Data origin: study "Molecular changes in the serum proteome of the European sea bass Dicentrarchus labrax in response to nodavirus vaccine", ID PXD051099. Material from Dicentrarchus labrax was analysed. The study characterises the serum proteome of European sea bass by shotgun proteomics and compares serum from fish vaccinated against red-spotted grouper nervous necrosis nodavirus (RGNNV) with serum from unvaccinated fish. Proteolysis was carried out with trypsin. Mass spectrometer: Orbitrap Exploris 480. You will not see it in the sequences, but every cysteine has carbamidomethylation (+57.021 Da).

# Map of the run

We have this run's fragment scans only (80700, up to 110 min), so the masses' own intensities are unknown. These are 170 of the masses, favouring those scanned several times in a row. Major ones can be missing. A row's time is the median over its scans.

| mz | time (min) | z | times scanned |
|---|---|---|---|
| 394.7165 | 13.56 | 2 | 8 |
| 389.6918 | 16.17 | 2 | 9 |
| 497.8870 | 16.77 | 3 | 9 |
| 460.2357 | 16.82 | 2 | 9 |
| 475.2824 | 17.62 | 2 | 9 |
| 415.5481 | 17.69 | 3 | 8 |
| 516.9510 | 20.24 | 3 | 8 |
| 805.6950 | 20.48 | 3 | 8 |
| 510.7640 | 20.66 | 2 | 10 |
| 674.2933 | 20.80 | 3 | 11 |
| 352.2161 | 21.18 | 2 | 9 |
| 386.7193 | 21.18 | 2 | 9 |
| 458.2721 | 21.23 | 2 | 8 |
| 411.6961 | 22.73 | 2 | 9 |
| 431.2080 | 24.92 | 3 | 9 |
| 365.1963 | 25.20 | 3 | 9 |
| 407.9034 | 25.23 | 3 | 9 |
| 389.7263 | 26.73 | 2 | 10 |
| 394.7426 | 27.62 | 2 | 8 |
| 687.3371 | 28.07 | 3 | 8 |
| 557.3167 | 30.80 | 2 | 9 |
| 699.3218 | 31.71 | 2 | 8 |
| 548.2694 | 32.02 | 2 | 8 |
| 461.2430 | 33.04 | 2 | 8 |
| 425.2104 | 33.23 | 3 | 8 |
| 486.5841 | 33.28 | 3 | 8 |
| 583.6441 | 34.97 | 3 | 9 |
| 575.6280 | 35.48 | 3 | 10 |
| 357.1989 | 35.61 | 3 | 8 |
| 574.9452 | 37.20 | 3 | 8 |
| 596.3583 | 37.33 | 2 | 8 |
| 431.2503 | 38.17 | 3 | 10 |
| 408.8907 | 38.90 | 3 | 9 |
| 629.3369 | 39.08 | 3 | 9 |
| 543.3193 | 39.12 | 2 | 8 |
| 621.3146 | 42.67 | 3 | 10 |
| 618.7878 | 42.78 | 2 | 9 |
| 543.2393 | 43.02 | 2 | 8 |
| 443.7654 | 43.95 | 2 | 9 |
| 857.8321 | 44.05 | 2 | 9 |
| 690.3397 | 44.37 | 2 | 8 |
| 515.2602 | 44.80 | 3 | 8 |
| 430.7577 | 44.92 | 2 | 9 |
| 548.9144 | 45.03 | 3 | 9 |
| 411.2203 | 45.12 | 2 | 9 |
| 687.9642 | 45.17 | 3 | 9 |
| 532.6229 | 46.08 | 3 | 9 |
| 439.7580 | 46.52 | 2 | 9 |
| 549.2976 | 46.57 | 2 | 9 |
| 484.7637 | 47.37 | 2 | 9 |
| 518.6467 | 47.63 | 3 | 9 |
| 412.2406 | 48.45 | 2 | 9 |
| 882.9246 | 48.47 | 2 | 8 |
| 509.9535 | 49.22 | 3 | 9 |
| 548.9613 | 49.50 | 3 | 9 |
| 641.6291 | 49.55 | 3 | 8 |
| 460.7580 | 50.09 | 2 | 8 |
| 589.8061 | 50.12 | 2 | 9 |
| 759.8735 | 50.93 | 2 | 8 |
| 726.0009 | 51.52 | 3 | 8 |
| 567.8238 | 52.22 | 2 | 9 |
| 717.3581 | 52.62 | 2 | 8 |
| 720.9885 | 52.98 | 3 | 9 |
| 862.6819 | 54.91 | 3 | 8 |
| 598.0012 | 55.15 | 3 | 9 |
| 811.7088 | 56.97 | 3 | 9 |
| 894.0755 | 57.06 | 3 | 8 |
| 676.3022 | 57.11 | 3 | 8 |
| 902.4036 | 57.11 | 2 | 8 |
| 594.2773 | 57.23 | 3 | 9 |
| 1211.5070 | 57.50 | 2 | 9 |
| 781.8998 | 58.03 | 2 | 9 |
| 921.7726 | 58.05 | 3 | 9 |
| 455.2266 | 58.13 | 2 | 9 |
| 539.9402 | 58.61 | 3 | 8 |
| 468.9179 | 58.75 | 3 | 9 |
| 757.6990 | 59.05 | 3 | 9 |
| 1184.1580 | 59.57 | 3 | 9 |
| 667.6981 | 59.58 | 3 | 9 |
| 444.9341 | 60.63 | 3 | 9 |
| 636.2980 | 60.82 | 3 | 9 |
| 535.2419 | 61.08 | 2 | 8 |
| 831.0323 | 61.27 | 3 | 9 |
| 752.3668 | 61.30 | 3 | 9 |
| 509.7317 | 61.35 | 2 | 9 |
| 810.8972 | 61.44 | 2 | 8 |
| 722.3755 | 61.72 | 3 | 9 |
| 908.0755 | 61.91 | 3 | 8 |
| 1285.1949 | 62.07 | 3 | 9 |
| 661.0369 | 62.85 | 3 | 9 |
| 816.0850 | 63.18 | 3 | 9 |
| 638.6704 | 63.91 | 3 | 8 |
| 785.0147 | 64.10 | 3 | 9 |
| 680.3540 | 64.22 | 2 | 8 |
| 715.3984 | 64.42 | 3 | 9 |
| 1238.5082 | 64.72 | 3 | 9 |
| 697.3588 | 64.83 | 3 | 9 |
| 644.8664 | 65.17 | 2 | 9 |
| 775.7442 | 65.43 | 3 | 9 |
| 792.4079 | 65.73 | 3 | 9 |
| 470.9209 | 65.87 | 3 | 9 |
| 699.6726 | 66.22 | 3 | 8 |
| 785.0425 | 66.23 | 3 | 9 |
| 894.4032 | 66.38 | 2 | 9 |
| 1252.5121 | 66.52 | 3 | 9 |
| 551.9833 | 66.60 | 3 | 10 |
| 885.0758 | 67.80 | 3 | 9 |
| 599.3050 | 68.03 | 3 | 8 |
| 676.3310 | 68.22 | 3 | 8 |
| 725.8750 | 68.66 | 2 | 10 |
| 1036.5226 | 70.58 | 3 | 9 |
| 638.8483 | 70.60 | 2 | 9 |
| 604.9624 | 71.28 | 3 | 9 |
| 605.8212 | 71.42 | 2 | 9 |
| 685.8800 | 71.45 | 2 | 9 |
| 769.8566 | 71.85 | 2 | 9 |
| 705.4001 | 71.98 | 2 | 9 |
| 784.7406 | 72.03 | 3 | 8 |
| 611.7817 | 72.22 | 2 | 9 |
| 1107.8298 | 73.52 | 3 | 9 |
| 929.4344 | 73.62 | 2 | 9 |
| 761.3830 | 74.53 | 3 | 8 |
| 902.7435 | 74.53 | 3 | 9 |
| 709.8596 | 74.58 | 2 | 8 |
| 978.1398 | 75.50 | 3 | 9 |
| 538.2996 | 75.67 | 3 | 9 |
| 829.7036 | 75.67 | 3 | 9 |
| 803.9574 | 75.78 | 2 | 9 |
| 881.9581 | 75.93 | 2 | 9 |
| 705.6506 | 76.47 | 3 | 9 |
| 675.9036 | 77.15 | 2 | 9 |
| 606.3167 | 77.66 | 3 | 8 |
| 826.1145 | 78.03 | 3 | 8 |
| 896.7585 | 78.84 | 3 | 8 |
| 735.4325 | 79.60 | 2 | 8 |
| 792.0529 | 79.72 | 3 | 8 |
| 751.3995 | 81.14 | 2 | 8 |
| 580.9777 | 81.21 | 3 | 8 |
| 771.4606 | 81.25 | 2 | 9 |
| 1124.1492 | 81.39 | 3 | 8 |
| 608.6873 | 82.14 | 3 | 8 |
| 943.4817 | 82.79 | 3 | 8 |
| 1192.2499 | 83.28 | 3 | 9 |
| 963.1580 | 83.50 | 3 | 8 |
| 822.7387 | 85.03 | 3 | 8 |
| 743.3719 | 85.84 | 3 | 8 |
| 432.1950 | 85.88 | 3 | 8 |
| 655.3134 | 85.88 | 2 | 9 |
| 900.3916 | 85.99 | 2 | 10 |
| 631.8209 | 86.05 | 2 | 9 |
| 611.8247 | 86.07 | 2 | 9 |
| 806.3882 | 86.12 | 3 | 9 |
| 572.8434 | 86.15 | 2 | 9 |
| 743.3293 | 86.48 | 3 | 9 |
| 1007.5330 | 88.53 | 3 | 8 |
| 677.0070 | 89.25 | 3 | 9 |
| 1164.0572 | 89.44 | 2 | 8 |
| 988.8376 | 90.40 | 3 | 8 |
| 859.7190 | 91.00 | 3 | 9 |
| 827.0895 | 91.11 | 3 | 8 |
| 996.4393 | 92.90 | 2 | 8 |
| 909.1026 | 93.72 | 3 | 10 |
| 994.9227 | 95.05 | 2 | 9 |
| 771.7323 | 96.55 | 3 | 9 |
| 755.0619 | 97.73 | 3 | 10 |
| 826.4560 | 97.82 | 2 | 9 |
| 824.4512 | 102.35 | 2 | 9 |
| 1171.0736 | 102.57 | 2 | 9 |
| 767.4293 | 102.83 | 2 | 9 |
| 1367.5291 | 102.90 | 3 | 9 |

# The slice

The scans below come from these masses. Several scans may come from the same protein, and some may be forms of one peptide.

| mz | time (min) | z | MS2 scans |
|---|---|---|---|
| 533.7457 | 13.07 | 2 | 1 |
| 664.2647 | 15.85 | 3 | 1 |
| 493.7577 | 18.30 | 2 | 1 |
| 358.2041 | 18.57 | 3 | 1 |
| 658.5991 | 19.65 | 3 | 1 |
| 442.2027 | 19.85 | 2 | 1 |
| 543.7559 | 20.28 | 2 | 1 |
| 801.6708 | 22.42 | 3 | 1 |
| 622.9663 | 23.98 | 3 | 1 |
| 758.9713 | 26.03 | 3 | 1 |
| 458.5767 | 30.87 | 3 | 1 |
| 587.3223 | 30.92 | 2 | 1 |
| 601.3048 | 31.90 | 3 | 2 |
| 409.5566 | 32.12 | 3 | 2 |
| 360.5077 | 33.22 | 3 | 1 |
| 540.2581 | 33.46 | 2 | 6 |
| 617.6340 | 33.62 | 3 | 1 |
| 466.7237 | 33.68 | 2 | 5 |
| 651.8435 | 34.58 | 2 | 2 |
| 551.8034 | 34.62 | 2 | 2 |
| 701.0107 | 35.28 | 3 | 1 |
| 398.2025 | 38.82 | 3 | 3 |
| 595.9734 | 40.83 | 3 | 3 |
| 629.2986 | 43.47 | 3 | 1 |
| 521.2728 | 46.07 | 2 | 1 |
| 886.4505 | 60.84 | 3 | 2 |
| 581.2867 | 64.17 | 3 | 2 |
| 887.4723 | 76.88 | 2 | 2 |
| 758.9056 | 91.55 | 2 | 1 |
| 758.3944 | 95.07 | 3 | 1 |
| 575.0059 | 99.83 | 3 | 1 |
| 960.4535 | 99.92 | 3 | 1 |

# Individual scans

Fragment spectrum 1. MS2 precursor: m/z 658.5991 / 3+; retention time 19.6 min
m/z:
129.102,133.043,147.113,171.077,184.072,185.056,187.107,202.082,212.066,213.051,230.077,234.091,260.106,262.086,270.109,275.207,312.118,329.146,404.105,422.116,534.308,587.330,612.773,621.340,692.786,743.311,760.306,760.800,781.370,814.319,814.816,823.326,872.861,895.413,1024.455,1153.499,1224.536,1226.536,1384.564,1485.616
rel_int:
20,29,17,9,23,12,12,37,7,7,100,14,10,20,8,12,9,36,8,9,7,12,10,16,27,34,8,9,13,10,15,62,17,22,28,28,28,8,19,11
Top hit: NDVCTCAEENCSMQKK, near certain, 99%
From: Complement component c3-1 (C3, F8R8R0)
Assigned peaks:
230.077: b(2)
823.326: y(13)²⁺
202.082: a(2)
329.146: b(3)
743.311: y(12)²⁺
133.043: Imm-C(cam)
1024.455: y(8)
1224.536: y(10)
1153.499: y(9)
692.786: y(11)²⁺
895.413: y(7)
129.102: y(1)-H2O
262.086: CT internal
1384.564: y(11)
872.861: y(14)²⁺
147.113: y(1)
621.340: y(5)
814.816: y(13)-NH3²⁺
234.091: CT-CO internal
781.370: y(6)
275.207: y(2)
1485.616: y(12)
612.773: y(10)²⁺
814.319: y(13)-H2O²⁺
260.106: VC internal
422.116: CTC internal
312.118: b(3)-NH3
404.105: CTC-H2O internal
534.308: y(4)
213.051: b(2)-NH3
212.066: b(2)-H2O

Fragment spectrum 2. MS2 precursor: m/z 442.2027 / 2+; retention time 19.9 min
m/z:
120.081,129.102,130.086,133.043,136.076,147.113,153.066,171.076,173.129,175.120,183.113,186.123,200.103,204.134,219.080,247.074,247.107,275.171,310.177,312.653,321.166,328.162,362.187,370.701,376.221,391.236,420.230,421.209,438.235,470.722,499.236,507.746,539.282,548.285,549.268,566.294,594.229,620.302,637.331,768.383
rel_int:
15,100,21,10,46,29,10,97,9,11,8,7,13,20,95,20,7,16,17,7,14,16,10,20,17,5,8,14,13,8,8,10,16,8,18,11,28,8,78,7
Top hit: DMAQQYK, near certain, 99%
From: Complement component c3-1 (C3, F8R8R0)
Assigned peaks:
129.102: y(1)-H2O
219.080: a(2)
637.331: y(5)
136.076: Imm-Y
147.113: y(1)
130.086: y(1)-NH3
247.074: b(2)
549.268: y(4)-NH3
310.177: y(2)
328.162: AQQ internal
421.209: y(3)-NH3
200.103: AQ internal
438.235: y(3)
566.294: y(4)
548.285: y(4)-H2O
620.302: y(5)-NH3

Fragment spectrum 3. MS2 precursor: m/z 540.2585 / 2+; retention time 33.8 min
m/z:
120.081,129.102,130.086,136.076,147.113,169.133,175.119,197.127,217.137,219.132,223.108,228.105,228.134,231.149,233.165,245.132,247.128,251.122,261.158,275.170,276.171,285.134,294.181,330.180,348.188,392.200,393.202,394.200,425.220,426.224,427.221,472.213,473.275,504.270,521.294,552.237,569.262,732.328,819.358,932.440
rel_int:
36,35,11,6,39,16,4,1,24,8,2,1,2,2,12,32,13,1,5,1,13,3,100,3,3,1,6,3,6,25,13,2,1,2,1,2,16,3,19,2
Top hit: FLSYPHCR, near certain, 99%
From: Complement component c3-1 (C3, F8R8R0)
Assigned peaks:
120.081: Imm-F
819.358: y(6)
569.262: y(4)
233.165: a(2)
136.076: Imm-Y
261.158: b(2)
175.119: y(1)
285.134: y(4)²⁺
732.328: y(5)
348.188: b(3)
330.180: b(3)-H2O
932.440: y(7)
552.237: y(4)-NH3
472.213: y(3)

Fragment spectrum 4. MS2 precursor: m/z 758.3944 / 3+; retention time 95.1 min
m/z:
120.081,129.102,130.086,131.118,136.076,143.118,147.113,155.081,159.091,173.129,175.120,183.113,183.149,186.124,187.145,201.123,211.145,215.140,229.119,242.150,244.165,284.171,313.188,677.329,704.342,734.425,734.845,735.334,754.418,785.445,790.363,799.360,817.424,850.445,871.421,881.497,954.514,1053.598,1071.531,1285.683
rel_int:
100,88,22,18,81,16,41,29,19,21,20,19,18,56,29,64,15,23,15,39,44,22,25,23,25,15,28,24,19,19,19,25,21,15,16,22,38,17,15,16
Top hit: VTATGTGEATVTMVSLYYALPK, very likely, 90%
From: Complement component c3-1 (C3, F8R8R0)
Assigned peaks:
129.102: y(1)-H2O
136.076: Imm-Y
201.123: b(2)
244.165: y(2)
147.113: y(1)
130.086: y(1)-NH3
173.129: a(2)
183.113: b(2)-H2O
754.418: y(6)
1053.598: y(9)
871.421: b(10)-H2O
1285.683: y(11)
1071.531: b(12)-H2O

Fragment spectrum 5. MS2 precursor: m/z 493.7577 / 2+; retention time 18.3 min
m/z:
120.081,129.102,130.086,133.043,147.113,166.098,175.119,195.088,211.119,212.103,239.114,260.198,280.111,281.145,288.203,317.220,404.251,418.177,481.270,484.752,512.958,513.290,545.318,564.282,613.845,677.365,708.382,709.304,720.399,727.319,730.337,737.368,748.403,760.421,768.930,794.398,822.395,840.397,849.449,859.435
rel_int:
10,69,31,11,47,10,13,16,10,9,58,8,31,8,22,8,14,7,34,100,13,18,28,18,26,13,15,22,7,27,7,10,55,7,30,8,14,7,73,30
Top hit: HTAICSGIK, near certain, 99%
From: Complement component c3-1 (C3, F8R8R0)
Assigned peaks:
484.752: precursor-H2O²⁺
849.449: y(8)
129.102: y(1)-H2O
239.114: b(2)
748.403: y(7)
147.113: y(1)
130.086: y(1)-NH3
727.319: b(7)
709.304: b(7)-H2O
564.282: y(5)
404.251: y(4)
822.395: b(8)-H2O
677.365: y(6)
133.043: Imm-C(cam)
211.119: a(2)
317.220: y(3)
260.198: y(2)
840.397: b(8)
418.177: ICSG internal

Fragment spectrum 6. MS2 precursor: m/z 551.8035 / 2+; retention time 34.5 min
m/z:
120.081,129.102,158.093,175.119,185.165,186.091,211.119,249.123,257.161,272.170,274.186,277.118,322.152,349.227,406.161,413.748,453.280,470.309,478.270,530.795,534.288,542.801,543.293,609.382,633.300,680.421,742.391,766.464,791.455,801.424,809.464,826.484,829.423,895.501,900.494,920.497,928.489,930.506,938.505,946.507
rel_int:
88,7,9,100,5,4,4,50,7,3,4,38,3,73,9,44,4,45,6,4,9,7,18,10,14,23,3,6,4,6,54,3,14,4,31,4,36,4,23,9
Top hit: FEEARPVVR, near certain, 99%
From: Complement component c3-1 (C3, F8R8R0)
Assigned peaks:
175.119: y(1)
120.081: Imm-F
349.227: y(6)²⁺
809.464: y(7)-NH3
249.123: a(2)
470.309: y(4)
413.748: y(7)²⁺
277.118: b(2)
928.489: b(8)
900.494: a(8)
680.421: y(6)-NH3
938.505: y(8)-NH3
543.293: precursor-NH3²⁺
633.300: b(5)
829.423: b(7)
609.382: y(5)-NH3
158.093: y(1)-NH3
406.161: b(3)
257.161: y(2)-NH3
542.801: precursor-H2O²⁺
801.424: a(7)
478.270: y(8)²⁺
453.280: y(4)-NH3
274.186: y(2)
826.484: y(7)

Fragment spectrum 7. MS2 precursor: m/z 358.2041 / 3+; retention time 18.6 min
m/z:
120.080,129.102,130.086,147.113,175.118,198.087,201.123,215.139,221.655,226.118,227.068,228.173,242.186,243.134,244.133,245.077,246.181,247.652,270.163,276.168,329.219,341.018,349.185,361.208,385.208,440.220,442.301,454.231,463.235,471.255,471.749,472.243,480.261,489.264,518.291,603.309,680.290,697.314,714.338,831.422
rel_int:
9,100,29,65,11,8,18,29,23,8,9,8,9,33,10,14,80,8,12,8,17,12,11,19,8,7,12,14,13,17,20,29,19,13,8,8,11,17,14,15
Top hit: IKDINQDVK, near certain, 99%
From: Complement component c3-1 (C3, F8R8R0)
Assigned peaks:
129.102: y(1)-H2O
246.181: y(2)
147.113: y(1)
130.086: y(1)-NH3
472.243: y(4)-NH3
471.749: y(8)-NH3²⁺
361.208: y(3)
480.261: y(8)²⁺
329.219: a(3)
471.255: y(4)-H2O
831.422: y(7)
489.264: y(4)
242.186: b(2)
603.309: y(5)
228.173: y(2)-H2O

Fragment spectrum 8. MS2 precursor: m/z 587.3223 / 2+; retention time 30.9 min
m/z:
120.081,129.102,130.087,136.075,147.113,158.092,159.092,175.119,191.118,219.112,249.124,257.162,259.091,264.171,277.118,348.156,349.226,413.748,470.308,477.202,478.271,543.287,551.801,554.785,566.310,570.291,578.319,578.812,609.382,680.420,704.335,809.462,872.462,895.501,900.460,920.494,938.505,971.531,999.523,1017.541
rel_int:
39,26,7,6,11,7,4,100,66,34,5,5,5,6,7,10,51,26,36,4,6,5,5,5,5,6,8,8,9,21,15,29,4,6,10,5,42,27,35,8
Compared with scan 6, the neutral mass is about 71.04 Da heavier. The peaks in common include that scan's y(1), y(4), y(6)²⁺, y(7)²⁺ and y(8)²⁺. Moved by the same mass: that scan's b(2) to 348.156 (b(3) here), b(3) to 477.202 (b(4) here), b(5) to 704.335 (b(6) here), b(7) to 900.460 (b(8) here), b(8) to 999.523 (b(9) here).
Top hit: AFEEARPVVR, near certain, 99%
From: Complement component c3-1 (C3, F8R8R0)
Assigned peaks:
175.119: y(1)
191.118: a(2)
349.226: y(6)²⁺
938.505: y(8)-NH3
120.081: Imm-F
470.308: y(4)
999.523: b(9)
219.112: b(2)
809.462: y(7)-NH3
971.531: a(9)
413.748: y(7)²⁺
680.420: y(6)-NH3
704.335: b(6)
900.460: b(8)
348.156: b(3)
609.382: y(5)-NH3
578.812: precursor-NH3²⁺
578.319: precursor-H2O²⁺
277.118: FE internal
158.092: y(1)-NH3
478.271: y(8)²⁺
259.091: EE internal
257.162: y(2)-NH3
543.287: y(9)-NH3²⁺
551.801: y(9)²⁺
249.124: FE-CO internal
477.202: b(4)
872.462: a(8)

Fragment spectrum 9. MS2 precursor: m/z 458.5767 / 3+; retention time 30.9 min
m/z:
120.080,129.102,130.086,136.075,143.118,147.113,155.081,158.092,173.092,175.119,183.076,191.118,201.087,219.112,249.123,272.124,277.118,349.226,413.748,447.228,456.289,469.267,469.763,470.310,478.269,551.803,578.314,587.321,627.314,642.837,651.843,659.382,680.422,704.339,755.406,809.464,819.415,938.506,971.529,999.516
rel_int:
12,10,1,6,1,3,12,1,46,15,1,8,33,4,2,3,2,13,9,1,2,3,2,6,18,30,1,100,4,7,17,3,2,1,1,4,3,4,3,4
Relative to scan 8, this peptide measures about 200.08 Da heavier. The peaks in common include scan 8's y(1), y(4), y(6)²⁺, y(7)²⁺, y(8)²⁺ and y(9)²⁺.
Top hit: AEAFEEARPVVR, near certain, 99%
From: Complement component c3-1 (C3, F8R8R0)
Assigned peaks:
587.321: y(10)²⁺
173.092: a(2)
201.087: b(2)
551.803: y(9)²⁺
478.269: y(8)²⁺
651.843: y(11)²⁺
175.119: y(1)
349.226: y(6)²⁺
120.080: Imm-F
413.748: y(7)²⁺
191.118: AF-CO internal
642.837: y(11)-H2O²⁺
470.310: y(4)
219.112: AF internal
938.506: y(8)-NH3
809.464: y(7)-NH3
272.124: b(3)
469.267: y(8)-H2O²⁺
680.422: y(6)-NH3
277.118: FE internal
249.123: FE-CO internal
158.092: y(1)-NH3
578.314: y(10)-H2O²⁺
183.076: b(2)-H2O

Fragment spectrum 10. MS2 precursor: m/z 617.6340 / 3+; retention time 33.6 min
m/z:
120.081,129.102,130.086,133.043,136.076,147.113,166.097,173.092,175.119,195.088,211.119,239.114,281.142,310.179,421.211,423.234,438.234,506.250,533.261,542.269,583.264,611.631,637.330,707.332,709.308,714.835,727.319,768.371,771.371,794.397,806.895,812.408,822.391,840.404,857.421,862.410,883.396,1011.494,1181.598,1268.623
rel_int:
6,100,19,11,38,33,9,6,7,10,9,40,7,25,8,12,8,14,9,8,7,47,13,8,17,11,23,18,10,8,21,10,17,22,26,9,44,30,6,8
Compared with scan 5, this peptide measures about 864.38 Da heavier. The peaks in common include that scan's b(2), b(7), b(8) and y(1). Moved by the same mass: scan 5's y(3) to 1181.598 (y(10) here), y(4) to 1268.623 (y(11) here).
Top hit: HTAICSGIKDMAQQYK, near certain, 99%
From: Complement component c3-1 (C3, F8R8R0)
Assigned peaks:
129.102: y(1)-H2O
611.631: precursor-H2O³⁺
883.396: y(7)
239.114: b(2)
136.076: Imm-Y
147.113: y(1)
1011.494: y(8)
857.421: y(15)²⁺
310.179: y(2)
727.319: b(7)
840.404: b(8)
806.895: y(14)²⁺
130.086: y(1)-NH3
768.371: y(6)
709.308: b(7)-H2O
822.391: b(8)-H2O
506.250: y(8)²⁺
637.330: y(5)
423.234: b(4)
133.043: Imm-C(cam)
714.835: y(12)²⁺
812.408: a(8)
533.261: b(10)-H2O²⁺
211.119: a(2)
438.234: y(3)
1268.623: y(11)
542.269: b(10)²⁺
421.211: y(3)-NH3
707.332: b(13)²⁺
583.264: b(5)
173.092: TA internal
1181.598: y(10)

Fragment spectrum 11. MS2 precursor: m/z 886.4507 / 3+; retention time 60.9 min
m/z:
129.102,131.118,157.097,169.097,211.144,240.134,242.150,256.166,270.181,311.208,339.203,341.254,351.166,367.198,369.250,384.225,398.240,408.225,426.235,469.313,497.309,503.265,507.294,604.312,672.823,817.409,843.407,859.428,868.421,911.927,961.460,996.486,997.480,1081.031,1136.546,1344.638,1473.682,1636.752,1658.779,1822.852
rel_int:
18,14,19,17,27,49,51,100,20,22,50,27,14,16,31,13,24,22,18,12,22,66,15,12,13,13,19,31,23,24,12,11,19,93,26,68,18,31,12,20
Top hit: VGVLQPAAVSVYEPNHQYTTPCVK, near certain, 99%
From: Complement component c3-1 (C3, F8R8R0)
Assigned peaks:
256.166: b(3)
1081.031: y(19)²⁺
1344.638: y(11)
503.265: y(4)
242.150: LQ internal
339.203: LQP internal
240.134: PAA internal
369.250: b(4)
1636.752: y(13)
341.254: a(4)
1136.546: y(20)-NH3²⁺
911.927: y(15)²⁺
398.240: GVLQ internal
868.421: y(7)
497.309: b(5)
270.181: GVL internal
1822.852: y(15)
157.097: b(2)
1473.682: y(12)
129.102: a(2)
426.235: PAAVS internal
169.097: PA internal
672.823: y(11)²⁺
604.312: y(5)
469.313: a(5)
961.460: y(16)²⁺
996.486: y(8)

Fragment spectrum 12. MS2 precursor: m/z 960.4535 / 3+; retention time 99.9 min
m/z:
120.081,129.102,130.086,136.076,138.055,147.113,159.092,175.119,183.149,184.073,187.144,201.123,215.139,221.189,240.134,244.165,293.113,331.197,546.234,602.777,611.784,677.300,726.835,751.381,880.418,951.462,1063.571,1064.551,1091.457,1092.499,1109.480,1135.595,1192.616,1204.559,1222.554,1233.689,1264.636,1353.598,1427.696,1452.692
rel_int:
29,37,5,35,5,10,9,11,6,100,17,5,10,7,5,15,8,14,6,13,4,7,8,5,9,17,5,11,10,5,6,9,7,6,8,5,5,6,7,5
Top hit: VN[+0.9840]GGYESTQATIMVYEAIAEYWASPK, likely, 80%; else VNGGYESTQ[+0.9840]ATIMVYEAIAEYWASPK, long shot, 5%
From: Complement component c3-1 (C3, F8R8R0)
Assigned peaks, assuming the first:
129.102: y(1)-H2O
136.076: Imm-Y
951.462: y(8)
244.165: y(2)
331.197: y(3)
1064.551: y(9)
147.113: y(1)
1091.457: b(11)-H2O
880.418: y(7)
159.092: Imm-W
1135.595: y(10)
1222.554: b(12)
1427.696: y(12)
1204.559: b(12)-H2O
1353.598: b(13)
1109.480: b(11)
1264.636: y(11)
130.086: y(1)-NH3
751.381: y(6)
1452.692: b(14)

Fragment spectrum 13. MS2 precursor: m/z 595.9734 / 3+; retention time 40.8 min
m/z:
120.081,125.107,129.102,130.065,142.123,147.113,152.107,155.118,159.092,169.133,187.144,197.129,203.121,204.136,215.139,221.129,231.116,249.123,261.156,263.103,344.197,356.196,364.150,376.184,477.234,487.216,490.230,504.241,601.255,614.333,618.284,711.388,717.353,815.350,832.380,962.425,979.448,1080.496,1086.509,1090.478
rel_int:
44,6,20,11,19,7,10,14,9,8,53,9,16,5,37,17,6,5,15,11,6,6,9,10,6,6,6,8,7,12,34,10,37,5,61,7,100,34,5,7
Top hit: VMEVIKEGNDDVGPVGK, very likely, 90%
From: Complement component c3-1 (C3, F8R8R0)
Assigned peaks:
129.102: y(1)-H2O
203.121: a(2)
152.107: y(3)²⁺
147.113: y(1)
231.116: b(2)
1086.509: y(11)
204.136: y(2)

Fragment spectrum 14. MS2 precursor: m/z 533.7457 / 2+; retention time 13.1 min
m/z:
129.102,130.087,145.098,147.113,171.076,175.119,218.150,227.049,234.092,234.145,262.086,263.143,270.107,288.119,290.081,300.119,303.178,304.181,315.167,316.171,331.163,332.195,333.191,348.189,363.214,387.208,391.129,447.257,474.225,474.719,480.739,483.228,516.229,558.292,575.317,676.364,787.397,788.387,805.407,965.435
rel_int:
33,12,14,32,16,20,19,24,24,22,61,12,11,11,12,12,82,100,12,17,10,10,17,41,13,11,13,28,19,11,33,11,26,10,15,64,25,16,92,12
Top hit: TCETQVNSK, near certain, 99%
From: Complement component c3-1 (C3, F8R8R0)
Assigned peaks:
805.407: y(7)
676.364: y(6)
262.086: b(2)
348.189: y(3)
129.102: y(1)-H2O
147.113: y(1)
447.257: y(4)
787.397: y(7)-H2O
234.092: a(2)
234.145: y(2)
788.387: y(7)-NH3
575.317: y(5)
391.129: b(3)
965.435: y(8)
290.081: CE internal
130.087: y(1)-NH3
483.228: y(8)²⁺
331.163: y(3)-NH3
558.292: y(5)-NH3

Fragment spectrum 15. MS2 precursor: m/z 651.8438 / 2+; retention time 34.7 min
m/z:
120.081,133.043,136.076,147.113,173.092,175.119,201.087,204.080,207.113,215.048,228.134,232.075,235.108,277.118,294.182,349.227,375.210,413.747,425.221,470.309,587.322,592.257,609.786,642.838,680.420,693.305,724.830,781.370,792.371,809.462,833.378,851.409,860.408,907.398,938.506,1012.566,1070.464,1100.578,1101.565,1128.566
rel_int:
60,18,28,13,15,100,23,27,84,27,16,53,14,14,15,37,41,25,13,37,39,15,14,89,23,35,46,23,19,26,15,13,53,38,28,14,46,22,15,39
Against scan 9, the neutral mass is about 71.04 Da lighter. Recurring here: scan 9's y(1), y(4), y(6)²⁺, y(7)²⁺ and y(10)²⁺. Moved by the same mass: that scan's b(3) to 201.087 (b(2) here).
Top hit: EAFEEARPVVR, near certain, 99%
From: Complement component c3-1 (C3, F8R8R0)
Assigned peaks:
175.119: y(1)
642.838: precursor-H2O²⁺
120.081: Imm-F
587.322: y(10)²⁺
1128.566: b(10)
470.309: y(4)
349.227: y(6)²⁺
938.506: y(8)-NH3
809.462: y(7)-NH3
413.747: y(7)²⁺
201.087: b(2)
680.420: y(6)-NH3
1100.578: a(10)
173.092: a(2)
833.378: b(7)
277.118: FE internal

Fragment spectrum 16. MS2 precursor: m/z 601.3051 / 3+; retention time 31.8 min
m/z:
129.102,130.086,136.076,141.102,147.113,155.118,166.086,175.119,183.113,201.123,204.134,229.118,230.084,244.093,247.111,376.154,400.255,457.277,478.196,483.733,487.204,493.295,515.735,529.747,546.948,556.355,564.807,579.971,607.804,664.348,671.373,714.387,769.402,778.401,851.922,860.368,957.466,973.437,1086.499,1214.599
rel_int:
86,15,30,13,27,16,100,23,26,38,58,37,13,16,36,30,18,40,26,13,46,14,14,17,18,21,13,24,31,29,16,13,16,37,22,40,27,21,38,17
Relative to scan 13, this peptide measures about 16.00 Da heavier. The peaks in common include scan 13's y(1), y(2) and y(11). Shifted by that mass: scan 13's b(2) to 247.111.
Top hit: VM[+15.9949]EVIKEGNDDVGPVGK, near certain, 99%
From: Complement component c3-1 (C3, F8R8R0)
Assigned peaks:
129.102: y(1)-H2O
204.134: y(2)
457.277: y(5)
201.123: EV-CO internal
1086.499: y(11)
778.401: y(15)²⁺
229.118: EV internal
247.111: b(2)
607.804: y(12)²⁺
376.154: b(3)
664.348: y(13)²⁺
957.466: y(10)
147.113: y(1)
183.113: b(2)-CH4SO
579.971: precursor-CH4SO³⁺
851.922: y(16)²⁺
400.255: y(4)
1214.599: y(12)
769.402: y(15)-H2O²⁺
671.373: y(7)
130.086: y(1)-NH3

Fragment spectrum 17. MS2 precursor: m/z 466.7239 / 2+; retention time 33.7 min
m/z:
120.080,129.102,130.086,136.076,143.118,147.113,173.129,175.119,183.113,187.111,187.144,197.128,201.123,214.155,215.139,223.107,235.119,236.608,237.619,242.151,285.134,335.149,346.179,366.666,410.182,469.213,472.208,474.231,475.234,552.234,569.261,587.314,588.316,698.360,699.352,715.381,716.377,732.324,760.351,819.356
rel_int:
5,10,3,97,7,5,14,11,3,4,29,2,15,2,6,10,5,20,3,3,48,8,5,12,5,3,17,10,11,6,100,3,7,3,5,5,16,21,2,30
Against scan 3, the neutral mass is about 147.07 Da lighter. Shared peaks include scan 3's y(1), y(3), y(4), y(4)²⁺, y(5) and y(6). Shifted by that mass: scan 3's b(3) to 201.123 (b(2) here).
Top hit: LSYPHCR, near certain, 99%
From: Complement component c3-1 (C3, F8R8R0)
Assigned peaks:
569.261: y(4)
136.076: Imm-Y
285.134: y(4)²⁺
819.356: y(6)
732.324: y(5)
472.208: y(3)
201.123: b(2)
173.129: a(2)
366.666: y(5)²⁺
175.119: y(1)
335.149: y(2)
552.234: y(4)-NH3
235.119: PH internal
410.182: y(6)²⁺
346.179: b(3)-H2O
183.113: b(2)-H2O

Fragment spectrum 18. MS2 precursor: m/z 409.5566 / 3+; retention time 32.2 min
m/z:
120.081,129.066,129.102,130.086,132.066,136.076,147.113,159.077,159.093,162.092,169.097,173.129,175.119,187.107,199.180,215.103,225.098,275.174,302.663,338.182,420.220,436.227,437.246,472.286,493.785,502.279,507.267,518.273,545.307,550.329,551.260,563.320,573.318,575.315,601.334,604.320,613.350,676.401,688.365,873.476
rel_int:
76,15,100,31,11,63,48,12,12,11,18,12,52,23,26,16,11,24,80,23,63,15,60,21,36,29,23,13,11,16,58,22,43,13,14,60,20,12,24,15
Top hit: GKTYLIMGTSR, very likely, 90%
From: Complement component c3-1 (C3, F8R8R0)
Assigned peaks:
136.076: Imm-Y
420.220: y(4)
551.260: y(5)
175.119: y(1)
563.320: b(5)
169.097: b(2)-NH3
676.401: b(6)
545.307: b(5)-H2O

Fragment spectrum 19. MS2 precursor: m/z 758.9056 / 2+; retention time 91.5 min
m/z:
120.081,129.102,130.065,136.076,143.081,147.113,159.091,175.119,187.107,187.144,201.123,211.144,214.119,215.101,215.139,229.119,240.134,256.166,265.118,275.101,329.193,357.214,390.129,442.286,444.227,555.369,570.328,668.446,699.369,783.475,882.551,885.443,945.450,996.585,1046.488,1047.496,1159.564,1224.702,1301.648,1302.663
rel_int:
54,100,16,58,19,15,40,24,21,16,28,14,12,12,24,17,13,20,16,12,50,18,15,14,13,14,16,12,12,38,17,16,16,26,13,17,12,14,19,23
Top hit: EYDLNVDILLPGR, near certain, 99%
From: Complement component c3-1 (C3, F8R8R0)
Assigned peaks:
136.076: Imm-Y
329.193: y(3)
783.475: y(7)
996.585: y(9)
175.119: y(1)
882.551: y(8)
265.118: a(2)
390.129: b(3)-H2O
442.286: y(4)
555.369: y(5)
1224.702: y(11)
668.446: y(6)
275.101: b(2)-H2O

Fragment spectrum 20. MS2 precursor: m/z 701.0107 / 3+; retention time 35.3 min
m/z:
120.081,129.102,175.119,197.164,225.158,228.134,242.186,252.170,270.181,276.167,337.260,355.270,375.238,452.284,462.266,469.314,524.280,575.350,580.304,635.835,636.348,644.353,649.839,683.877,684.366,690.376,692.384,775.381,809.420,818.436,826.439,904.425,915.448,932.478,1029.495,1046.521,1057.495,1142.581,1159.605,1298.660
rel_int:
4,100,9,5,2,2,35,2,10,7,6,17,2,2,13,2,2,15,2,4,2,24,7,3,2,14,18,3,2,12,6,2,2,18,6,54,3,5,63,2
Top hit: SKSDKYNFNIENHFTTR, very likely, 90%
From: Complement component c3-1 (C3, F8R8R0)
Assigned peaks:
175.119: y(1)
276.167: y(2)
120.081: Imm-F
775.381: y(6)
904.425: y(7)
524.280: y(4)

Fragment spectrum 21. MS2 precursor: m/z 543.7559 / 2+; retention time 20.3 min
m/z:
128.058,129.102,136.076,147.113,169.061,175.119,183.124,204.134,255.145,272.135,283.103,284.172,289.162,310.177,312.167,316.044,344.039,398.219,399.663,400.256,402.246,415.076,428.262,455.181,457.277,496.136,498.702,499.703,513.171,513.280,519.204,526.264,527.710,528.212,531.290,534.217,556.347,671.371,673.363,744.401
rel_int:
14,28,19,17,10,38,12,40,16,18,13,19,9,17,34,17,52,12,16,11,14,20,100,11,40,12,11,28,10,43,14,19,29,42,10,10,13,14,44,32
Compared with scan 16, this peptide measures about 715.40 Da lighter. The peaks in common include scan 16's y(1), y(2), y(4), y(5) and y(7).
Top hit: EGNDDVGPVGK, near certain, 99%
From: Complement component c3-1 (C3, F8R8R0)
Assigned peaks:
457.277: y(5)
204.134: y(2)
129.102: y(1)-H2O
147.113: y(1)
671.371: y(7)
283.103: b(3)-H2O
556.347: y(6)
400.256: y(4)
169.061: b(2)-H2O

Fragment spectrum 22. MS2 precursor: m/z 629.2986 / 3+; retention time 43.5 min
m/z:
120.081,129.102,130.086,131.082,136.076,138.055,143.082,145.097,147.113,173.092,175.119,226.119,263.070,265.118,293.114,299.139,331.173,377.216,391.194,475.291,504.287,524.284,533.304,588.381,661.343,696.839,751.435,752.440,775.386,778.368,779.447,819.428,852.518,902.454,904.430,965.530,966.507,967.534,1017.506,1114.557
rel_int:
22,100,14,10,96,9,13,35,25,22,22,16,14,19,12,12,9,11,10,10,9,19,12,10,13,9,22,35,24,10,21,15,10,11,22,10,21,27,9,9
Compared with scan 20, the neutral mass is about 215.14 Da lighter. Recurring here: scan 20's y(1), y(4), y(6) and y(7).
Top hit: SDKYNFNIENHFTTR, near certain, 99%
From: Complement component c3-1 (C3, F8R8R0)
Assigned peaks:
136.076: Imm-Y
775.386: y(6)
904.430: y(7)
175.119: y(1)
120.081: Imm-F
524.284: y(4)
661.343: y(5)
377.216: y(3)
778.368: y(12)²⁺
1017.506: y(8)
696.839: y(11)²⁺
331.173: y(5)²⁺

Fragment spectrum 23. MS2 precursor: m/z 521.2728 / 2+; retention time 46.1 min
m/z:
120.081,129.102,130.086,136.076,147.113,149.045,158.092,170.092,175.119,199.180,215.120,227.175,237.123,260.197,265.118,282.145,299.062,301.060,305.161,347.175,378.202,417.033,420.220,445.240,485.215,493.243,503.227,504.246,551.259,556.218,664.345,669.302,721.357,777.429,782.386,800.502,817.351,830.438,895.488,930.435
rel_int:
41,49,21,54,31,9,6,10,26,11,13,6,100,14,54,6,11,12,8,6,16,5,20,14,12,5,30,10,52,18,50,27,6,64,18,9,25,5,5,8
Compared with scan 18, this peptide measures about 185.12 Da lighter. Recurring here: that scan's y(1), y(4) and y(5). Shifted by that mass: scan 18's b(5) to 378.202 (b(3) here).
Top hit: TYLIMGTSR, near certain, 99%
From: Complement component c3-1 (C3, F8R8R0)
Assigned peaks:
237.123: a(2)
777.429: y(7)
265.118: b(2)
136.076: Imm-Y
551.259: y(5)
664.345: y(6)
175.119: y(1)
420.220: y(4)
378.202: b(3)
199.180: LI-CO internal
158.092: y(1)-NH3
227.175: LI internal

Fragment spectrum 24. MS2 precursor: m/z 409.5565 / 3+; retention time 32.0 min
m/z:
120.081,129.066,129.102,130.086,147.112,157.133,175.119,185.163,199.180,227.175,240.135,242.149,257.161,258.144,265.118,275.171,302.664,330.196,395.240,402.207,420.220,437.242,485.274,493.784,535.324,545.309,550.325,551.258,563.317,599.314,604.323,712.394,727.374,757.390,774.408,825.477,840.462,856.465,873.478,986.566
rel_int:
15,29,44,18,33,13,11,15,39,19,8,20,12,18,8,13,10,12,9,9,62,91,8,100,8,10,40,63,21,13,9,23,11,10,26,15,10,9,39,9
Same precursor as scan 18 and at about the same time. Recurring here: scan 18's b(5), y(1), y(4) and y(5).
Top hit: GKTYLIMGTSR, very likely, 90%
From: Complement component c3-1 (C3, F8R8R0)
Assigned peaks:
551.258: y(5)
420.220: y(4)
563.317: b(5)
330.196: b(6)-NH3²⁺
175.119: y(1)
545.309: b(5)-H2O
402.207: y(4)-H2O
535.324: a(5)

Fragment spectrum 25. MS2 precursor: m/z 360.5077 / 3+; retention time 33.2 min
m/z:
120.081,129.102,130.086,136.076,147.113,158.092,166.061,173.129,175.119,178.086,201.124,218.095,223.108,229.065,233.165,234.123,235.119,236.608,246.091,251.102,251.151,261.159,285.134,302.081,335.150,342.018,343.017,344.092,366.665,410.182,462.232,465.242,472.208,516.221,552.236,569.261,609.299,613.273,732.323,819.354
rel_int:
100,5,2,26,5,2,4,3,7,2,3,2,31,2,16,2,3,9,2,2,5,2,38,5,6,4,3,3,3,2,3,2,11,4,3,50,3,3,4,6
Same neutral mass as scan 3, in a different charge state. The peaks in common include scan 3's b(2), y(1), y(3), y(4), y(4)²⁺, y(5) and y(6).
Top hit: FLSYPHCR, near certain, 99%
From: Complement component c3-1 (C3, F8R8R0)
Assigned peaks:
120.081: Imm-F
569.261: y(4)
285.134: y(4)²⁺
223.108: SY-CO internal
136.076: Imm-Y
233.165: a(2)
472.208: y(3)
236.608: y(3)²⁺
175.119: y(1)
335.150: y(2)
819.354: y(6)
732.323: y(5)
366.665: y(5)²⁺
173.129: LS-CO internal
201.124: LS internal
235.119: PH internal
552.236: y(4)-NH3
251.102: SY internal
410.182: y(6)²⁺
261.159: b(2)
158.092: y(1)-NH3

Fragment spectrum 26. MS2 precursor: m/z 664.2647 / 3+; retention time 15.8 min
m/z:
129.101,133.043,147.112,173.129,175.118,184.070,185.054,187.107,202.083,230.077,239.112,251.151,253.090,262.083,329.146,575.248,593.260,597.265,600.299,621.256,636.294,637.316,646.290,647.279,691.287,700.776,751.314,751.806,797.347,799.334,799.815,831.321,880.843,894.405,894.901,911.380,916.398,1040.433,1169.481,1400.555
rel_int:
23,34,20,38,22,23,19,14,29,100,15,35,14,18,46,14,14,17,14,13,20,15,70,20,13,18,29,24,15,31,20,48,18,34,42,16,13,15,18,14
Top hit: NDVCTCAEENCSM[+15.9949]QKK via the M+1 peak, very likely, 90%
From: Complement component c3-1 (C3, F8R8R0)
Assigned peaks:
230.077: b(2)
831.321: y(13)²⁺
329.146: b(3)
133.043: Imm-C(cam)
202.083: a(2)
751.314: y(12)²⁺
129.101: y(1)-H2O
147.112: y(1)
700.776: y(11)²⁺
880.843: y(14)²⁺
1169.481: y(9)
797.347: y(6)
1040.433: y(8)
1400.555: y(11)

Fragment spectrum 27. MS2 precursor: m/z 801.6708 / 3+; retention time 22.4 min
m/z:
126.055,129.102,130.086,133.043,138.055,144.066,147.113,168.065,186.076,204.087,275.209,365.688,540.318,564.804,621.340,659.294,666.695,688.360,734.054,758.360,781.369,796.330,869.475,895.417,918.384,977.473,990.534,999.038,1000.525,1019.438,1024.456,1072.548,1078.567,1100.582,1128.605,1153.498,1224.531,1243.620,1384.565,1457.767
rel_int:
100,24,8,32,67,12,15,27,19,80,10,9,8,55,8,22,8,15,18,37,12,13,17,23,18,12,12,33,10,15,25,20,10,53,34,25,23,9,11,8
Against scan 1, this peptide measures about 429.22 Da heavier. Shared peaks include scan 1's y(2), y(5), y(6), y(7), y(8), y(9), y(10) and y(11). Moved by the same mass: that scan's b(2) to 659.294 (b(5) here), b(3) to 758.360 (b(6) here).
Top hit: LCRNDVCTCAEENCSMQKK, near certain, 99%
From: Complement component c3-1 (C3, F8R8R0)
Assigned peaks:
758.360: b(6)
133.043: Imm-C(cam)
1024.456: y(8)
1153.498: y(9)
129.102: y(1)-H2O
895.417: y(7)
1224.531: y(10)
659.294: b(5)
918.384: b(7)
1019.438: b(8)
147.113: y(1)
781.369: y(6)
1384.565: y(11)
275.209: y(2)
130.086: y(1)-NH3
621.340: y(5)

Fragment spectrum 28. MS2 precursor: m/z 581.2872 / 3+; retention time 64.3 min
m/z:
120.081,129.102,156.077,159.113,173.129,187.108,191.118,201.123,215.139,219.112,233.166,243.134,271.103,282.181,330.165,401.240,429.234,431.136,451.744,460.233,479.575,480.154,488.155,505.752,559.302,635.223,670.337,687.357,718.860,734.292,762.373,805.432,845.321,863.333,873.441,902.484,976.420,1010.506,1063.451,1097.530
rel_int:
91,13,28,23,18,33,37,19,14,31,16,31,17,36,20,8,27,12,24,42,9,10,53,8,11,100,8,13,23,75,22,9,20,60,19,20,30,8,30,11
Top hit: FASPELSHWQVPMGR, near certain, 99%
From: Complement component c3-1 (C3, F8R8R0)
Assigned peaks:
120.081: Imm-F
460.233: y(4)
191.118: a(2)
219.112: b(2)
718.860: y(12)²⁺
762.373: y(13)²⁺
330.165: ELS internal
873.441: y(7)
687.357: y(6)
1097.530: y(9)
559.302: y(5)
479.575: y(12)³⁺
670.337: y(11)²⁺
1010.506: y(8)
505.752: y(8)²⁺
Another precursor seems to contribute: VSLEVFGCDH, charge 2, m/z 581.76; its peaks: y(1) 156.077, b(2) 187.108, y(2) 271.103, b(4) 429.234, y(3) 431.136, y(4) 488.155, y(5) 635.223, y(6) 734.292, y(7) 863.333, y(8) 976.420, y(9) 1063.451

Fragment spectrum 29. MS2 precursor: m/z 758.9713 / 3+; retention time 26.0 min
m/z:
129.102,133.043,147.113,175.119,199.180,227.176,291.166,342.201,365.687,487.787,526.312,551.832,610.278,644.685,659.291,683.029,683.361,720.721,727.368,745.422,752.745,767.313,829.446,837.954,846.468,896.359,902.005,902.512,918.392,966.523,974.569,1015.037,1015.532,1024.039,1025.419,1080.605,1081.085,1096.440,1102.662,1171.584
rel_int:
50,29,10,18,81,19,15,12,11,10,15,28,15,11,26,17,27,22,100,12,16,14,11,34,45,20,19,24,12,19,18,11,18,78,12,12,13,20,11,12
Relative to scan 27, this peptide measures about 128.10 Da lighter. The peaks in common include that scan's b(5), b(7) and y(1). Moved by the same mass: scan 27's y(7) to 767.313 (y(6) here), y(8) to 896.359 (y(7) here), y(10) to 1096.440 (y(9) here).
Top hit: LCRNDVCTCAEENCSMQK, very likely, 90%
From: Complement component c3-1 (C3, F8R8R0)
Assigned peaks:
129.102: y(1)-H2O
133.043: Imm-C(cam)
659.291: b(5)
896.359: y(7)
1096.440: y(9)
767.313: y(6)
918.392: b(7)
147.113: y(1)

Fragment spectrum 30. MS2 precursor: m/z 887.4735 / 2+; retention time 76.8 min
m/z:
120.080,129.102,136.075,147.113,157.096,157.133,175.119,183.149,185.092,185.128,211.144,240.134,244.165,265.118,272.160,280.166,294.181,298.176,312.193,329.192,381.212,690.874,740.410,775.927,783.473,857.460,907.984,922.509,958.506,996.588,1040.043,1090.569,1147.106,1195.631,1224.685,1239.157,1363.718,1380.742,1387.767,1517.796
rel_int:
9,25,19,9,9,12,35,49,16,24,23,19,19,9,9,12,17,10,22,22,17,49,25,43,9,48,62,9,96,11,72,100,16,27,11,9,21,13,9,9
Relative to scan 19, the neutral mass is about 257.14 Da heavier. Shared peaks include scan 19's y(1), y(3), y(7), y(9) and y(11).
Top hit: EKEYDLNVDILLPGR, very likely, 90%
From: Complement component c3-1 (C3, F8R8R0)
Assigned peaks:
175.119: y(1)
329.192: y(3)
136.075: Imm-Y
240.134: b(2)-H2O
1224.685: y(11)
996.588: y(9)
1387.767: y(12)
783.473: y(7)

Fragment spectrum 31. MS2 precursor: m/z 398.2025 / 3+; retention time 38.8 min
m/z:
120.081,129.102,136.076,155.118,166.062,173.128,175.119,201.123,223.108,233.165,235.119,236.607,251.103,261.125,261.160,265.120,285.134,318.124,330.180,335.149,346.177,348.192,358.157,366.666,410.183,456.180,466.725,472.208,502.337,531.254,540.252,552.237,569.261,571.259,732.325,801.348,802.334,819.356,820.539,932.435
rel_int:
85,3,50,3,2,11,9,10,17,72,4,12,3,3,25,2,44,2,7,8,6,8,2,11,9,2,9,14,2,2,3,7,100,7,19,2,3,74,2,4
Compared with scan 3, the neutral mass is about 113.08 Da heavier. Recurring here: that scan's y(1), y(3), y(4), y(4)²⁺, y(5), y(6) and y(7).
Top hit: IFLSYPHCR, near certain, 99%
From: Complement component c3-1 (C3, F8R8R0)
Assigned peaks:
569.261: y(4)
120.081: Imm-F
819.356: y(6)
233.165: a(2)
136.076: Imm-Y
285.134: y(4)²⁺
261.160: b(2)
732.325: y(5)
223.108: SY-CO internal
472.208: y(3)
236.607: y(3)²⁺
173.128: LS-CO internal
366.666: y(5)²⁺
201.123: LS internal
410.183: y(6)²⁺
466.725: y(7)²⁺
175.119: y(1)
335.149: y(2)
348.192: FLS internal
330.180: FLS-H2O internal
552.237: y(4)-NH3
235.119: PH internal
932.435: y(7)
251.103: SY internal
540.252: y(8)²⁺
261.125: YP internal
802.334: y(6)-NH3
531.254: y(8)-H2O²⁺
318.124: y(2)-NH3
801.348: y(6)-H2O

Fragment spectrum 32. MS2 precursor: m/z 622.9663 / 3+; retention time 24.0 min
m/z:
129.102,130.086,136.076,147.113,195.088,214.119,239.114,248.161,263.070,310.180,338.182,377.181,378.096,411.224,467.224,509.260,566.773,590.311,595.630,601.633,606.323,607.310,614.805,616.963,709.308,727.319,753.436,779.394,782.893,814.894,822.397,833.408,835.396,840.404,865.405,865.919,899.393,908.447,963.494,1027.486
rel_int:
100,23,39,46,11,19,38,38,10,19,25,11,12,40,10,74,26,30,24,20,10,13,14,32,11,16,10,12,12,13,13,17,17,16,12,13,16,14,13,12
Against scan 10, this peptide measures about 16.00 Da heavier. The peaks in common include that scan's b(2), b(7), b(8), y(1) and y(2). Moved by the same mass, divided by the ion's charge: scan 10's y(7) to 899.393, y(8) to 1027.486, y(14)²⁺ to 814.894.
Top hit: HTAICSGIKDM[+15.9949]AQQYK, very likely, 90%
From: Complement component c3-1 (C3, F8R8R0)
Assigned peaks:
129.102: y(1)-H2O
147.113: y(1)
136.076: Imm-Y
239.114: b(2)
616.963: precursor-H2O³⁺
130.086: y(1)-NH3
601.633: precursor-CH4SO³⁺
310.180: y(2)
835.396: y(7)-CH4SO
899.393: y(7)
840.404: b(8)
727.319: b(7)
814.894: y(14)²⁺
822.397: b(8)-H2O
963.494: y(8)-CH4SO
1027.486: y(8)
782.893: y(14)-CH4SO²⁺
709.308: b(7)-H2O

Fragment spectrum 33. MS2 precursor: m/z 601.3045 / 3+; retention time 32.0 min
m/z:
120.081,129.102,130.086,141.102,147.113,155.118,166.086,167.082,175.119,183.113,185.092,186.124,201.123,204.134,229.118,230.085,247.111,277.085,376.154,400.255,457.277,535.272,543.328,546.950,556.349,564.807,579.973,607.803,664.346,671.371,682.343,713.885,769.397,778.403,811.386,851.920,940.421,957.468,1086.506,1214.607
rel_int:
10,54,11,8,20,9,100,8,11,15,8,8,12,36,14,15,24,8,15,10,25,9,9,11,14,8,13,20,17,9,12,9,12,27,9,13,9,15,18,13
The same precursor as scan 16 and at about the same time. Shared peaks include scan 16's y(7), y(10), y(11), y(12), y(12)²⁺, y(13)²⁺, y(15)²⁺ and y(16)²⁺.
Top hit: VM[+15.9949]EVIKEGNDDVGPVGK, near certain, 99%
From: Complement component c3-1 (C3, F8R8R0)
Assigned peaks:
129.102: y(1)-H2O
204.134: y(2)
778.403: y(15)²⁺
457.277: y(5)
247.111: b(2)
147.113: y(1)
607.803: y(12)²⁺
1086.506: y(11)
664.346: y(13)²⁺
183.113: b(2)-CH4SO
957.468: y(10)
376.154: b(3)
556.349: y(6)
229.118: EV internal
579.973: precursor-CH4SO³⁺
1214.607: y(12)
851.920: y(16)²⁺
769.397: y(15)-H2O²⁺
201.123: EV-CO internal
130.086: y(1)-NH3
400.255: y(4)
713.885: y(14)²⁺
671.371: y(7)
186.124: y(2)-H2O
277.085: M[+15.9949]E internal

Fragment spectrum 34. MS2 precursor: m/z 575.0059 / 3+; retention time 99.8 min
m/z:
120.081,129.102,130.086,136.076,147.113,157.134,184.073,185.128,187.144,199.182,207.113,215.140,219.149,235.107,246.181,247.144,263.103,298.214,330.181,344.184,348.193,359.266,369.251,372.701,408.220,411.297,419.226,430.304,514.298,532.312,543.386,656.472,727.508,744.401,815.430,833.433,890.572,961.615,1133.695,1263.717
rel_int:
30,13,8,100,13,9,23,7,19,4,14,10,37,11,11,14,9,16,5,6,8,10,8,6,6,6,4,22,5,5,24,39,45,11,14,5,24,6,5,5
Top hit: VFTLEATAYALLALVK, near certain, 99%
From: Complement component c3-1 (C3, F8R8R0)
Assigned peaks:
136.076: Imm-Y
727.508: y(7)
656.472: y(6)
219.149: a(2)
120.081: Imm-F
543.386: y(5)
890.572: y(8)
430.304: y(4)
187.144: TL-CO internal
298.214: ALL internal
247.144: b(2)
815.430: b(8)-H2O
207.113: AY-CO internal
147.113: y(1)
129.102: y(1)-H2O
235.107: AY internal
744.401: b(7)-H2O
246.181: y(2)
215.140: TL internal
359.266: y(3)
157.134: AL-CO internal
369.251: ALLA internal
130.086: y(1)-NH3
348.193: b(3)
185.128: AL internal
411.297: LLAL internal
961.615: y(9)
344.184: TLE internal
330.181: b(3)-H2O
1133.695: y(11)
419.226: AYAL internal

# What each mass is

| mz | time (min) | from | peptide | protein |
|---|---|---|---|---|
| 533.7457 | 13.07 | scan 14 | TCETQVNSK | Complement component c3-1 (F8R8R0) |
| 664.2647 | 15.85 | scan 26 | NDVCTCAEENCSM[+15.9949]QKK via the M+1 peak | Complement component c3-1 (F8R8R0) |
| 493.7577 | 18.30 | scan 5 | HTAICSGIK | Complement component c3-1 (F8R8R0) |
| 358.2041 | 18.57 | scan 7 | IKDINQDVK | Complement component c3-1 (F8R8R0) |
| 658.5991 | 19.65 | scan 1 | NDVCTCAEENCSMQKK | Complement component c3-1 (F8R8R0) |
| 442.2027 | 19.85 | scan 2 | DMAQQYK | Complement component c3-1 (F8R8R0) |
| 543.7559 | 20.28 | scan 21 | EGNDDVGPVGK | Complement component c3-1 (F8R8R0) |
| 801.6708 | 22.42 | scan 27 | LCRNDVCTCAEENCSMQKK | Complement component c3-1 (F8R8R0) |
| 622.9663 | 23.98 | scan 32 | HTAICSGIKDM[+15.9949]AQQYK | Complement component c3-1 (F8R8R0) |
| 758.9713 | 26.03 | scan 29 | LCRNDVCTCAEENCSMQK | Complement component c3-1 (F8R8R0) |
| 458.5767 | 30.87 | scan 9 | AEAFEEARPVVR | Complement component c3-1 (F8R8R0) |
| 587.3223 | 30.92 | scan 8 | AFEEARPVVR | Complement component c3-1 (F8R8R0) |
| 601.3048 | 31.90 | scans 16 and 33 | VM[+15.9949]EVIKEGNDDVGPVGK | Complement component c3-1 (F8R8R0) |
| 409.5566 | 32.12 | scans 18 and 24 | GKTYLIMGTSR | Complement component c3-1 (F8R8R0) |
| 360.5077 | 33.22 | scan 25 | FLSYPHCR | Complement component c3-1 (F8R8R0) |
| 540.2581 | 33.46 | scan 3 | FLSYPHCR | Complement component c3-1 (F8R8R0) |
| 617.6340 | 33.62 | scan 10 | HTAICSGIKDMAQQYK | Complement component c3-1 (F8R8R0) |
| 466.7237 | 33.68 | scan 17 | LSYPHCR | Complement component c3-1 (F8R8R0) |
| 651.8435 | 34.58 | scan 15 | EAFEEARPVVR | Complement component c3-1 (F8R8R0) |
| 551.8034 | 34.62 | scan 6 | FEEARPVVR | Complement component c3-1 (F8R8R0) |
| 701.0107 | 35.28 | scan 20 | SKSDKYNFNIENHFTTR | Complement component c3-1 (F8R8R0) |
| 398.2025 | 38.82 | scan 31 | IFLSYPHCR | Complement component c3-1 (F8R8R0) |
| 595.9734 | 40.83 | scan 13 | VMEVIKEGNDDVGPVGK | Complement component c3-1 (F8R8R0) |
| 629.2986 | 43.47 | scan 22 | SDKYNFNIENHFTTR | Complement component c3-1 (F8R8R0) |
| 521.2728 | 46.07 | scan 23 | TYLIMGTSR | Complement component c3-1 (F8R8R0) |
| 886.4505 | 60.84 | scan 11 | VGVLQPAAVSVYEPNHQYTTPCVK | Complement component c3-1 (F8R8R0) |
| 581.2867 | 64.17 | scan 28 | FASPELSHWQVPMGR | Complement component c3-1 (F8R8R0) |
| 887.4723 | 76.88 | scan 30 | EKEYDLNVDILLPGR | Complement component c3-1 (F8R8R0) |
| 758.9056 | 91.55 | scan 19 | EYDLNVDILLPGR | Complement component c3-1 (F8R8R0) |
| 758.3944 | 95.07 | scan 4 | VTATGTGEATVTMVSLYYALPK | Complement component c3-1 (F8R8R0) |
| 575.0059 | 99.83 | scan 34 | VFTLEATAYALLALVK | Complement component c3-1 (F8R8R0) |
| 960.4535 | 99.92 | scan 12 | VN[+0.9840]GGYESTQATIMVYEAIAEYWASPK (site uncertain) | Complement component c3-1 (F8R8R0) |

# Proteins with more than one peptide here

- Scans 1, 2, 3, 4, 5, 6, 7, 8, 9, 10, 11, 12, 13, 14, 15, 16, 17, 18, 19, 20, 21, 22, 23, 24, 25, 26, 27, 28, 29, 30, 31, 32, 33 and 34: 28 peptides of Complement component c3-1 (C3, F8R8R0). These scans cover residues 1200-1242, 1250-1307, 1311-1341, 1452-1475, 1489-1507, 1519-1527, 1552-1568, 1571-1579, 1587-1597 and 1632-1647 of its 1653 residues.